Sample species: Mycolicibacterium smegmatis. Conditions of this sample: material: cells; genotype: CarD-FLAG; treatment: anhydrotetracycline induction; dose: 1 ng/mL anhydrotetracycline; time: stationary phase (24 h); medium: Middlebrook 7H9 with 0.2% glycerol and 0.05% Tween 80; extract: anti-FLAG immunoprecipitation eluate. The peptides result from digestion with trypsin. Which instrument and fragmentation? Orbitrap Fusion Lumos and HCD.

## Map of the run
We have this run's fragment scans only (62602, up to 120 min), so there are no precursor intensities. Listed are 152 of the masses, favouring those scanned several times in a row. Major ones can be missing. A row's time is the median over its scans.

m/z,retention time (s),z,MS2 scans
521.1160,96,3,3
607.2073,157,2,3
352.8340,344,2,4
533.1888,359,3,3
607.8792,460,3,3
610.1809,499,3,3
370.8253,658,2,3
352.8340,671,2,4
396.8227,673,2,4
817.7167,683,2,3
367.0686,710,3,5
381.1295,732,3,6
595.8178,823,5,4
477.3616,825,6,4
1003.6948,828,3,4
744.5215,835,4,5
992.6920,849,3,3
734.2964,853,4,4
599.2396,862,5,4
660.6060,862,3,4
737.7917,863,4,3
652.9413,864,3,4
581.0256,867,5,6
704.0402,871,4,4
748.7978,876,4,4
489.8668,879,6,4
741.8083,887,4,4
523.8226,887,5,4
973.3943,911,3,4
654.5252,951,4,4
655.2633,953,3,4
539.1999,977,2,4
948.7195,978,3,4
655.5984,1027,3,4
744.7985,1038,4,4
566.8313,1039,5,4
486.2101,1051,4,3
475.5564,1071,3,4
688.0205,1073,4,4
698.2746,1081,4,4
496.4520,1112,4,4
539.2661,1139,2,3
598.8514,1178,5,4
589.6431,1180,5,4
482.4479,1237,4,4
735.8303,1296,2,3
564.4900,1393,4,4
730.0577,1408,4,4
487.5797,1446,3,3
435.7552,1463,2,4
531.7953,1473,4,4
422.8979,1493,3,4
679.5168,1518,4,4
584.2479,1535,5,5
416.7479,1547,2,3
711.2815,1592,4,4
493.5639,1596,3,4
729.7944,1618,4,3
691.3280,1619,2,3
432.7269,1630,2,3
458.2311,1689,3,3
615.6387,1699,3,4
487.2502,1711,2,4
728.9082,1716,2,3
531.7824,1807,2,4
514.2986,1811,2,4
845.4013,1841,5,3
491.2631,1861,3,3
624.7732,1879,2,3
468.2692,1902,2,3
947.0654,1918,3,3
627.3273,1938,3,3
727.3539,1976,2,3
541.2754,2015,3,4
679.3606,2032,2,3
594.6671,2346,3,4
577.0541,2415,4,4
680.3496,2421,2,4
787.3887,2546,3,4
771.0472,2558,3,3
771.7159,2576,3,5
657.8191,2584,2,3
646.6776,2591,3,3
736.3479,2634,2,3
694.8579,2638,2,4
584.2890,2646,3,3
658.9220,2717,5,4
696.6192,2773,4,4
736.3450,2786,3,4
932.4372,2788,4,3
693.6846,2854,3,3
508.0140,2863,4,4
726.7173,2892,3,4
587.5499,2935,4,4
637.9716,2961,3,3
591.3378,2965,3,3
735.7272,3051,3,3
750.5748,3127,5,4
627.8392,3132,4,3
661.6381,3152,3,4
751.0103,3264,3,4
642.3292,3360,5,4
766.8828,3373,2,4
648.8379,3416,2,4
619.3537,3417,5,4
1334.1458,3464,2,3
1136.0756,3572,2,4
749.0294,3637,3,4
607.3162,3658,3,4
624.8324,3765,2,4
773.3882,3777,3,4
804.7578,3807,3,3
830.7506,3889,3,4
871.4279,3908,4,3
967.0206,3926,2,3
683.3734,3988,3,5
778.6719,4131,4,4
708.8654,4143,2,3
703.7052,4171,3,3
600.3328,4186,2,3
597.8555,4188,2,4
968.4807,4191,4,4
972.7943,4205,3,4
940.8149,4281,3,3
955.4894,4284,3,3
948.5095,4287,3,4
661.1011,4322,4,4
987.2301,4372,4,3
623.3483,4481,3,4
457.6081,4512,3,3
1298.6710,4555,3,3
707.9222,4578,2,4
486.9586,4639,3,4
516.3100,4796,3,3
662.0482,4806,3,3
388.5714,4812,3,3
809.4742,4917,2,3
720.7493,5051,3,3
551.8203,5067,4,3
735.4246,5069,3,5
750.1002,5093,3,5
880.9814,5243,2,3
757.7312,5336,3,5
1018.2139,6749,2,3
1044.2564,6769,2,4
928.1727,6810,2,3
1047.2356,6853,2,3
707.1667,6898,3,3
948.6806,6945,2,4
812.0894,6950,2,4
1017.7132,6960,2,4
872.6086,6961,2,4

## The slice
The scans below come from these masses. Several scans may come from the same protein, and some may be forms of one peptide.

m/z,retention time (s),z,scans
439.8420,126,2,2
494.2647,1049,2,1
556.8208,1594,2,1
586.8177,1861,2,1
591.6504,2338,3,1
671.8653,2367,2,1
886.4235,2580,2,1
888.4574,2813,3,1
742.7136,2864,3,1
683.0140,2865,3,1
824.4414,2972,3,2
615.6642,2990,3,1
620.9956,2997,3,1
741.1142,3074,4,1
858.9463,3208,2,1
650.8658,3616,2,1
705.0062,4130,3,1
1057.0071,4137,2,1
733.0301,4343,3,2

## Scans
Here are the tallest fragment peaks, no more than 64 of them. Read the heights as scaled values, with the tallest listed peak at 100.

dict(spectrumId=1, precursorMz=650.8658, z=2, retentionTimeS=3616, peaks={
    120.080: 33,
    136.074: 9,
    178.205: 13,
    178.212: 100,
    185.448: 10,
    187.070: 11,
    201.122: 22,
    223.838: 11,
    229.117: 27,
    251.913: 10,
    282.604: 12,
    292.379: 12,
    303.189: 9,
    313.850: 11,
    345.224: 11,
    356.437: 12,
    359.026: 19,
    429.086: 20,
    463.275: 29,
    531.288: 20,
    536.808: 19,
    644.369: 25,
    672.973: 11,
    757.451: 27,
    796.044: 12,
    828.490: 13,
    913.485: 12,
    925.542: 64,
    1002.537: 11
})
Sequence: EVFPALLADGLR
Probability correct: 99%
Identified fragments:
120.080 → immonium F
187.070 → int. AD
201.122 → a_2
229.117 → b_2
345.224 → y_3
463.275 → y_9++
531.288 → y_5
536.808 → y_10++
644.369 → y_6
757.451 → y_7
828.490 → y_8
925.542 → y_9

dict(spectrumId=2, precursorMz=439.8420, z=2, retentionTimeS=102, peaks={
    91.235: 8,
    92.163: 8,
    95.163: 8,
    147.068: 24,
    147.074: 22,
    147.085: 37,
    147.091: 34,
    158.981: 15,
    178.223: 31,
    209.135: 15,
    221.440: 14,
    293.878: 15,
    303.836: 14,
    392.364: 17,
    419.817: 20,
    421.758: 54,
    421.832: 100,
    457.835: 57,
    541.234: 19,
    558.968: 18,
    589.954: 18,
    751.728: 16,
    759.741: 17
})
Sequence: no confident match

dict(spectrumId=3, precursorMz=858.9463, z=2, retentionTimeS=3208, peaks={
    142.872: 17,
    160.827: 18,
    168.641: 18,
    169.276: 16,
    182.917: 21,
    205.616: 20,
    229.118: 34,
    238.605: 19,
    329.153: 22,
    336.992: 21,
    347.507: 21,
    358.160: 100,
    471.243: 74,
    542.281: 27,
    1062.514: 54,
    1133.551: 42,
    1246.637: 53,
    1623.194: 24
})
Sequence: IDEIIASMNQVAEGVK
Probability correct: 90%
Identified fragments:
229.118 → b_2
358.160 → b_3
471.243 → b_4
1062.514 → y_10
1133.551 → y_11
1246.637 → y_12

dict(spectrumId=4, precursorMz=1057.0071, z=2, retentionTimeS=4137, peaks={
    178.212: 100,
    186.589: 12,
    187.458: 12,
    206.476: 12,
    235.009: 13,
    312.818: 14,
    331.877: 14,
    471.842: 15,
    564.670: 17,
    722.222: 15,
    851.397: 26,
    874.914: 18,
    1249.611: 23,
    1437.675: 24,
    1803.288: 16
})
Sequence: DTFAGLAGMGDLIVTC[Carbamidomethyl]TSQR
Probability correct: 60%
Competing matches: none of these (confidence 40%)
Identified fragments:
851.397 → y_7
1249.611 → y_11
1437.675 → y_13

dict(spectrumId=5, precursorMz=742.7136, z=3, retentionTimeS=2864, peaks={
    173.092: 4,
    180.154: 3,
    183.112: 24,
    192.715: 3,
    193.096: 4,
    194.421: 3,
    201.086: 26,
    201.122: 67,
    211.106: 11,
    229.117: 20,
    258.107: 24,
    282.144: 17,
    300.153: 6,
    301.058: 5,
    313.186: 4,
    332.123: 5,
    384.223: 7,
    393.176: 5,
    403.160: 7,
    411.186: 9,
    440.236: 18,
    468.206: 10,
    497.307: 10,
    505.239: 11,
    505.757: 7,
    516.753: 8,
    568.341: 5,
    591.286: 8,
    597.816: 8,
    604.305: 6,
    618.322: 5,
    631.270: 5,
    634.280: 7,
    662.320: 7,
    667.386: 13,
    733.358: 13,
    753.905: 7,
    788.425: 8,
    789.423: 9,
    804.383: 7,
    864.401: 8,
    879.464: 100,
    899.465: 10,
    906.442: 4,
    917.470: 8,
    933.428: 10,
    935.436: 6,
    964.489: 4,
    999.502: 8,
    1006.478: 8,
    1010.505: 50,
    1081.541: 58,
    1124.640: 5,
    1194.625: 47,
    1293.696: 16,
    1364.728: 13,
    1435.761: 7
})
Sequence: EVAEGYAAAAVLAMPDQHLAAK
Probability correct: 99%
Identified fragments:
173.092 → int. AE-CO
201.086 → int. AE
201.122 → a_2
211.106 → b_2-H2O
229.117 → b_2
258.107 → int. AEG
282.144 → b_3-H2O
300.153 → b_3
313.186 → int. AAAV
411.186 → b_4-H2O
440.236 → y_8++
468.206 → b_5-H2O
505.757 → y_9++
591.286 → int. PDQHL
597.816 → y_11++
631.270 → b_6-H2O
662.320 → int. PDQHLA
667.386 → y_6
753.905 → y_15++
789.423 → y_16++
879.464 → y_8
899.465 → y_18++
933.428 → b_10
999.502 → y_20++
1010.505 → y_9
1081.541 → y_10
1194.625 → y_11
1293.696 → y_12
1364.728 → y_13
1435.761 → y_14

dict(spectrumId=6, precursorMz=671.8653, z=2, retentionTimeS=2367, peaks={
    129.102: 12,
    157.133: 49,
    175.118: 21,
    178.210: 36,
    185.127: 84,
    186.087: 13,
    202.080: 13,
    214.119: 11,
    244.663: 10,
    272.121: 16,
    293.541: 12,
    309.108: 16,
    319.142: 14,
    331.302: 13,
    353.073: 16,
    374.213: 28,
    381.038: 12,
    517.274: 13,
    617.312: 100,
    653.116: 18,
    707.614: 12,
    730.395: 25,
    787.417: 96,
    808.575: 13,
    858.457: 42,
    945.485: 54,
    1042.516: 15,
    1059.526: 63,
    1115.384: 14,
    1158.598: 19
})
Sequence: ALVNSAGIGWAQR
Probability correct: 99%
Identified fragments:
157.133 → a_2
175.118 → y_1
185.127 → b_2
202.080 → int. NS
214.119 → int. VN
374.213 → y_3
617.312 → y_5
730.395 → y_6
787.417 → y_7
858.457 → y_8
945.485 → y_9
1059.526 → y_10
1158.598 → y_11

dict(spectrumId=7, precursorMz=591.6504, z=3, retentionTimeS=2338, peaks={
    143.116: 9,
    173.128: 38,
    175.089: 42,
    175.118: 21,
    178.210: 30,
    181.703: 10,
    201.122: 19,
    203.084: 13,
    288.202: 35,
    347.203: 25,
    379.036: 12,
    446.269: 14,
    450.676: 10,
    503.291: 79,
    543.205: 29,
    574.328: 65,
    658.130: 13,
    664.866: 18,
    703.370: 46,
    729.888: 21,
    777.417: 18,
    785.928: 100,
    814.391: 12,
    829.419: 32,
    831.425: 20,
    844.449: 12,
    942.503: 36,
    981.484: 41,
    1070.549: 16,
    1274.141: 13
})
Sequence: AMLERLDLQEAGVTAR
Probability correct: 99%
Identified fragments:
173.128 → int. VT-CO
175.089 → a_2
175.118 → y_1
201.122 → int. VT
203.084 → b_2
347.203 → y_3
446.269 → y_4
503.291 → y_5
574.328 → y_6
664.866 → y_12++
703.370 → y_7
777.417 → y_14-NH3++
785.928 → y_14++
829.419 → b_7
831.425 → y_8
942.503 → b_8

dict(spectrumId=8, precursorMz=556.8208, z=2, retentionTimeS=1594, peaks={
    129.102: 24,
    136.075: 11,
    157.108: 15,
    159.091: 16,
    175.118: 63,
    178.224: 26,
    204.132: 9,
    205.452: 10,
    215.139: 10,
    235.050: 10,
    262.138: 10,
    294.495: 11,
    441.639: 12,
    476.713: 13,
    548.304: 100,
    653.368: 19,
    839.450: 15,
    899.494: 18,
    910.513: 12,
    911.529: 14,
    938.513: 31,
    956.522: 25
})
Sequence: RGPTLQWVR
Probability correct: 99%
Identified fragments:
157.108 → y_1-H2O
159.091 → immonium W
175.118 → y_1
215.139 → int. TL
548.304 → precursor-NH3++
653.368 → b_6
839.450 → b_7
899.494 → y_7
910.513 → a_8
938.513 → b_8
956.522 → y_8

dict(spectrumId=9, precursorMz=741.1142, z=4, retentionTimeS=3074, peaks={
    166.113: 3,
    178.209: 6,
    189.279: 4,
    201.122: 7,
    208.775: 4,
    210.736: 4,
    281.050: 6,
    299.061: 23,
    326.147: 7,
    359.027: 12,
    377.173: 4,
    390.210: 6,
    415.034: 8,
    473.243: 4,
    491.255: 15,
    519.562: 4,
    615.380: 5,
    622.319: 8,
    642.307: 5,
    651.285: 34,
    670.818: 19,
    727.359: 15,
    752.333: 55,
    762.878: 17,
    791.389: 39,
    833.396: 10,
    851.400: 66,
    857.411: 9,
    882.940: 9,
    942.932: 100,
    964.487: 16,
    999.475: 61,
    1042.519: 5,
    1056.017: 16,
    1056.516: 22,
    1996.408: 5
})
Sequence: LGEAAGGHRDTFAGLAGMGDLIVTC[Carbamidomethyl]TSQR
Probability correct: 90%
Identified fragments:
201.122 → int. VT
326.147 → y_5++
390.210 → y_3
473.243 → y_4-H2O
491.255 → y_4
642.307 → b_13++
651.285 → y_5
670.818 → b_14++
727.359 → b_15++
752.333 → y_6
762.878 → b_16++
791.389 → b_17++
833.396 → y_7-H2O
851.400 → y_7
942.932 → b_20++
964.487 → y_8
999.475 → b_21++
1056.017 → b_22++
1056.516 → b_22++ iso1

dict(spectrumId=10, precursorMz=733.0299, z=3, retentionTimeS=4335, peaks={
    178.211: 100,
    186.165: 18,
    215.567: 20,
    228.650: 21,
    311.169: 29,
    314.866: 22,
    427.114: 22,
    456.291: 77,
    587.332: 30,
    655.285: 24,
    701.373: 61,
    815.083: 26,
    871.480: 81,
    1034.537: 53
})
Sequence: AASVIMEFADQYGLNMPIAR
Probability correct: 90%
Identified fragments:
228.650 → y_4++
311.169 → b_4-H2O
456.291 → y_4
587.332 → y_5
701.373 → y_6
871.480 → y_8
1034.537 → y_9

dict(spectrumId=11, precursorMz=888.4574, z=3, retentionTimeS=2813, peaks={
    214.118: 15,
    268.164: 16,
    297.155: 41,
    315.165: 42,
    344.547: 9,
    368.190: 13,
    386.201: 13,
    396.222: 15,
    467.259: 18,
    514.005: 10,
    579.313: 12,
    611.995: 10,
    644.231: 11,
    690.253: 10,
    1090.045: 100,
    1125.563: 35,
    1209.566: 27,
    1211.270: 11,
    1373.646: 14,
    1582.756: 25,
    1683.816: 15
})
Sequence: VNTVAPGLIDTPIYGEGEGSEAFKAK
Probability correct: 90%
Identified fragments:
214.118 → b_2
268.164 → int. VAP
297.155 → b_3-H2O
315.165 → b_3
386.201 → int. NTVA
396.222 → b_4-H2O
467.259 → b_5-H2O
1090.045 → y_21++
1125.563 → y_22++
1209.566 → y_12
1582.756 → y_15
1683.816 → y_16

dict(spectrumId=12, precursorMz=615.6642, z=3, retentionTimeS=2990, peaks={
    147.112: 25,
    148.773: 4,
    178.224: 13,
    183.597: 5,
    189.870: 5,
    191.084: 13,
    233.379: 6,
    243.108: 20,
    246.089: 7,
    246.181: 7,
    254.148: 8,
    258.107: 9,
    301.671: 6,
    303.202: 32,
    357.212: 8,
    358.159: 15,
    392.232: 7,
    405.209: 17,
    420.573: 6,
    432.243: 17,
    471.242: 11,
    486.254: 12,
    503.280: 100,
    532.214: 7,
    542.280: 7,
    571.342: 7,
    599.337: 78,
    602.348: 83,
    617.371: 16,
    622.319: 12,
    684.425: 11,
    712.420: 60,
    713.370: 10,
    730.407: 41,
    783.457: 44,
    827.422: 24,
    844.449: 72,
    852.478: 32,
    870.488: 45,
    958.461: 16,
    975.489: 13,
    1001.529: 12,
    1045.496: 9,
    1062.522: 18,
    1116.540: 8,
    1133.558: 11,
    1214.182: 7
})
Compared with scan 3, the neutral mass is about 128.09 Da heavier. Shared peaks include scan 3's y_10 and y_11. Shifted by that mass: scan 3's b_2 to 357.212 (b_3 here), b_3 to 486.254 (b_4 here), b_4 to 599.337 (b_5 here).
Sequence: KIDEIIASMNQVAEGVK
Probability correct: 99%
Identified fragments:
147.112 → y_1
243.108 → int. NQ
246.089 → int. MN
246.181 → y_2
258.107 → int. AEG
303.202 → y_3
357.212 → b_3
358.159 → int. IDE
392.232 → b_7++
432.243 → y_4
471.242 → int. IDEI
486.254 → b_4
503.280 → y_5
571.342 → a_5
599.337 → b_5
602.348 → y_6
622.319 → b_11++
684.425 → a_6
712.420 → b_6
730.407 → y_7
783.457 → b_7
827.422 → y_8-NH3
844.449 → y_8
852.478 → b_8-H2O
870.488 → b_8
958.461 → y_9-NH3
975.489 → y_9
1001.529 → b_9
1045.496 → y_10-NH3
1062.522 → y_10
1116.540 → y_11-NH3
1133.558 → y_11

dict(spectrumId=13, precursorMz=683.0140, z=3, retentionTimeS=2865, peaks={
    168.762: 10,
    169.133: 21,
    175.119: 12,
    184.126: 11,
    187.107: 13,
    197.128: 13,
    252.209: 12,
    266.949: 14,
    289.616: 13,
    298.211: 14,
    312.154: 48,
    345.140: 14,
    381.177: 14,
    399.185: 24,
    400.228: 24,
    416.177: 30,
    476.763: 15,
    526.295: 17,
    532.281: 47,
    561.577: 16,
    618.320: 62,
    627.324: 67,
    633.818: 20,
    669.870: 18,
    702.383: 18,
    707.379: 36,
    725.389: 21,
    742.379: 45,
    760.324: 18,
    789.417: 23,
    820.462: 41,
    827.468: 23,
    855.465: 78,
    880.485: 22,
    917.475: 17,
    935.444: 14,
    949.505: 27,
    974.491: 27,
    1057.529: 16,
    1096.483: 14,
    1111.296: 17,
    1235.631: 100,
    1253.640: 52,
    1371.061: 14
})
Sequence: MDINGASAIVTGGASGIGAASAR
Probability correct: 90%
Identified fragments:
175.119 → y_1
532.281 → y_6
702.383 → y_8
760.324 → b_8
789.417 → y_9
917.475 → y_11
974.491 → y_12
1057.529 → y_13-H2O

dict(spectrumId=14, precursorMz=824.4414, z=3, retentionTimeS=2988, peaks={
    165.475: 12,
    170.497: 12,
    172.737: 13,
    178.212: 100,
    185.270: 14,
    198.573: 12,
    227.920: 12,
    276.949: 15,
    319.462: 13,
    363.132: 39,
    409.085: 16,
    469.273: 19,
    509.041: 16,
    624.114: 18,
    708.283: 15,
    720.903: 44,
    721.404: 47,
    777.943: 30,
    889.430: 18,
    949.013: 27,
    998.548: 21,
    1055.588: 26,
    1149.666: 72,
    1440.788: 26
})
Sequence: M[Oxidation]SQIVDEVLPGHPAGILAGPNIAR
Probability correct: 60%
Competing matches: none of these (confidence 40%)
Identified fragments:
363.132 → b_3
720.903 → y_15++
721.404 → y_15++ iso1
949.013 → y_19++
998.548 → y_20++
1149.666 → y_12
1440.788 → y_15

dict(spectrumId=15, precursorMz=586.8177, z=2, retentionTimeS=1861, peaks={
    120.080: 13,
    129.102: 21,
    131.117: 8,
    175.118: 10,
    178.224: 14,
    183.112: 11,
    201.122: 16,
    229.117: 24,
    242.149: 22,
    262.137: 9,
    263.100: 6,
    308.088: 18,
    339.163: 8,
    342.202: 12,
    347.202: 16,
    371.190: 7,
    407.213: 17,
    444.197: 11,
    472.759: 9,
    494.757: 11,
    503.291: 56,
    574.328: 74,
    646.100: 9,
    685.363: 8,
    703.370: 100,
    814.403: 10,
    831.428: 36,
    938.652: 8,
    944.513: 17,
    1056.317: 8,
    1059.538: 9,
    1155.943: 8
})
Against scan 7, the neutral mass is about 600.31 Da lighter. Recurring here: that scan's y_1, y_3, y_5, y_6, y_7 and y_8. Shifted by that mass: scan 7's b_7 to 229.117 (b_2 here), b_8 to 342.202 (b_3 here).
Sequence: LDLQEAGVTAR
Probability correct: 99%
Identified fragments:
175.118 → y_1
201.122 → a_2
229.117 → b_2
242.149 → int. LQ
342.202 → b_3
347.202 → y_3
371.190 → int. LQE
407.213 → y_8-H2O++
472.759 → y_9++
503.291 → y_5
574.328 → y_6
685.363 → y_7-H2O
703.370 → y_7
814.403 → y_8-NH3
831.428 → y_8
944.513 → y_9
1059.538 → y_10

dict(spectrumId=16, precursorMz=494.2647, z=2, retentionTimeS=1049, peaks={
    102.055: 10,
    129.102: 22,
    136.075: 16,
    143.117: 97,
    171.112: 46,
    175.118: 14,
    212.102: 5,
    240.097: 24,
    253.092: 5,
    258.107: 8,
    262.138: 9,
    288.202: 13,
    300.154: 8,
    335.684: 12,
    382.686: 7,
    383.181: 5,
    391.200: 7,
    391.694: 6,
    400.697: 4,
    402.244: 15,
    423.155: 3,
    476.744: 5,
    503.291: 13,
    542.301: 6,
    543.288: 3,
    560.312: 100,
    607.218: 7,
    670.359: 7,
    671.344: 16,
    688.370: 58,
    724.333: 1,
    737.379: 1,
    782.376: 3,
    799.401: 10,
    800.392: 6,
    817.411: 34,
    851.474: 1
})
Sequence: GLEQGTNLR
Probability correct: 99%
Identified fragments:
102.055 → immonium E
143.117 → a_2
171.112 → b_2
175.118 → y_1
240.097 → int. EQ-H2O
258.107 → int. EQ
288.202 → y_2
300.154 → b_3
335.684 → y_6-H2O++
400.697 → y_7-NH3++
402.244 → y_3
503.291 → y_4
542.301 → y_5-H2O
543.288 → y_5-NH3
560.312 → y_5
670.359 → y_6-H2O
671.344 → y_6-NH3
688.370 → y_6
799.401 → y_7-H2O
800.392 → y_7-NH3
817.411 → y_7

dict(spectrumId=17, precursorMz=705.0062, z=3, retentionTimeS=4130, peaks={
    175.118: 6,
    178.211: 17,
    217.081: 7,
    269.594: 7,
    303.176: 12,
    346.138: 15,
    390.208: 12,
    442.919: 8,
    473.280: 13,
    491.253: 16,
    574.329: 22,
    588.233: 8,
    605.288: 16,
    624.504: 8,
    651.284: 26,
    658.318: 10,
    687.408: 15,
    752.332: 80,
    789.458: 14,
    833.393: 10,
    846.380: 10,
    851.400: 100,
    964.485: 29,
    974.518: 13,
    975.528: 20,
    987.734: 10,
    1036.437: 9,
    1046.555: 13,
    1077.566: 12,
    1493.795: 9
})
Compared with scan 9, the neutral mass is about 848.43 Da lighter. Shared peaks include that scan's y_3, y_4, y_5, y_6, y_7 and y_8.
Sequence: DTFAGLAGMGDLIVTC[Carbamidomethyl]TSQR
Probability correct: 99%
Identified fragments:
175.118 → y_1
217.081 → b_2
303.176 → y_2
346.138 → b_3-H2O
390.208 → y_3
491.253 → y_4
605.288 → b_6
651.284 → y_5
658.318 → b_7-H2O
752.332 → y_6
833.393 → y_7-H2O
846.380 → b_9-H2O
851.400 → y_7
964.485 → y_8
1036.437 → b_11
1077.566 → y_9

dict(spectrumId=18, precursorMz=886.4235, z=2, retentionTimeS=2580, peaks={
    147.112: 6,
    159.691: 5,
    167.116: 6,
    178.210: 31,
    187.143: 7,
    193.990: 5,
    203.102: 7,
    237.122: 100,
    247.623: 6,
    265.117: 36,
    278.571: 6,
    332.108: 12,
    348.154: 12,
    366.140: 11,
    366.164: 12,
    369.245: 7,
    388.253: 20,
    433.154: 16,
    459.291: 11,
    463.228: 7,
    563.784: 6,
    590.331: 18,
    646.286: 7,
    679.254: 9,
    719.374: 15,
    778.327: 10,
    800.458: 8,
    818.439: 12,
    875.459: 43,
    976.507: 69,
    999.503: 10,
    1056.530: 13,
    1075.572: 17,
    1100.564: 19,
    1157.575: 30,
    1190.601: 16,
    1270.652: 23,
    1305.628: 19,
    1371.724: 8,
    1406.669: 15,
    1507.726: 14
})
Sequence: TYTTDDVTGVEMAGALK
Probability correct: 99%
Identified fragments:
147.112 → y_1
203.102 → int. TT
237.122 → a_2
265.117 → b_2
332.108 → int. TDD
348.154 → b_3-H2O
366.164 → b_3
388.253 → y_4
433.154 → int. TTDD
459.291 → y_5
590.331 → y_6
679.254 → b_6-H2O
719.374 → y_7
778.327 → b_7-H2O
818.439 → y_8
875.459 → y_9
976.507 → y_10
1075.572 → y_11
1190.601 → y_12
1305.628 → y_13
1406.669 → y_14
1507.726 → y_15
Probably mixed in: ENGTVITGPALEEAVDR (2+), giving y_9 999.503, y_10 1056.530, y_11 1157.575, y_12 1270.652

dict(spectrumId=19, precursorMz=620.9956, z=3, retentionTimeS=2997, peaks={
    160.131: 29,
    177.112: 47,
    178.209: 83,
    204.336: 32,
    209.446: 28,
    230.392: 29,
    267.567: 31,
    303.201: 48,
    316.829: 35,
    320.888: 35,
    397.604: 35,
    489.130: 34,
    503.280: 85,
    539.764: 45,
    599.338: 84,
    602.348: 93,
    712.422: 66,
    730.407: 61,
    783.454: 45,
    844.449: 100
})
Against scan 12, the neutral mass is about 15.99 Da heavier. Shared peaks include scan 12's b_5, b_6, b_7, y_3, y_5, y_6, y_7 and y_8.
Sequence: KIDEIIASM[Oxidation]NQVAEGVK
Probability correct: 99%
Identified fragments:
303.201 → y_3
503.280 → y_5
539.764 → y_10++
599.338 → b_5
602.348 → y_6
712.422 → b_6
730.407 → y_7
783.454 → b_7
844.449 → y_8

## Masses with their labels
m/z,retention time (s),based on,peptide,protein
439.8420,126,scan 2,unassigned,-
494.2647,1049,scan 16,GLEQGTNLR,gpsA
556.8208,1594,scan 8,RGPTLQWVR,gpsA
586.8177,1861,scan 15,LDLQEAGVTAR,Na+/H+ antiporter (A0R1A5)
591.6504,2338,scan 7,AMLERLDLQEAGVTAR,Na+/H+ antiporter (A0R1A5)
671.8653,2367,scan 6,ALVNSAGIGWAQR,Short-chain dehydrogenase/reductase SDR (I7F4Z3)
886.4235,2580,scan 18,TYTTDDVTGVEMAGALK,gpsA
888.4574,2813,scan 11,VNTVAPGLIDTPIYGEGEGSEAFKAK,Short-chain dehydrogenase/reductase SDR (I7F4Z3)
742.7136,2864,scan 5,EVAEGYAAAAVLAMPDQHLAAK,gpsA
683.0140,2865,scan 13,MDINGASAIVTGGASGIGAASAR,Short-chain dehydrogenase/reductase SDR (I7F4Z3)
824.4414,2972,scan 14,M[Oxidation]SQIVDEVLPGHPAGILAGPNIAR (uncertain),"gpsA, if the peptide is right"
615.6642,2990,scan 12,KIDEIIASMNQVAEGVK,gpsA
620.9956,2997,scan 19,KIDEIIASM[Oxidation]NQVAEGVK,gpsA
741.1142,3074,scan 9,LGEAAGGHRDTFAGLAGMGDLIVTC[Carbamidomethyl]TSQR,gpsA
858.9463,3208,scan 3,IDEIIASMNQVAEGVK,gpsA
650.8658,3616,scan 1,EVFPALLADGLR,mpg1
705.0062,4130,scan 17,DTFAGLAGMGDLIVTC[Carbamidomethyl]TSQR,gpsA
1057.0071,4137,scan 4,DTFAGLAGMGDLIVTC[Carbamidomethyl]TSQR (uncertain),"gpsA, if the peptide is right"
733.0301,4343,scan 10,AASVIMEFADQYGLNMPIAR,gpsA

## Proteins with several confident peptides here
- Scans 3, 5, 8, 9, 10, 12, 16, 17, 18 and 19: 9 peptides of Glycerol-3-phosphate dehydrogenase [NAD(P)+] (gpsA, A0QRJ6). These scans cover residues 29-37, 113-121, 146-167, 179-195, 229-257 and 272-308 of its 341 residues. Scans 4 and 14 may belong here too.
- Scans 6, 11 and 13: 3 peptides of Short-chain dehydrogenase/reductase SDR (MSMEI_0209, I7F4Z3). These scans cover residues 1-23, 79-91 and 187-212 of its 258 residues.
- Scans 7 and 15: 2 peptides of Na+/H+ antiporter (MSMEG_4682, A0R1A5). These scans cover residues 546-561 of its 566 residues.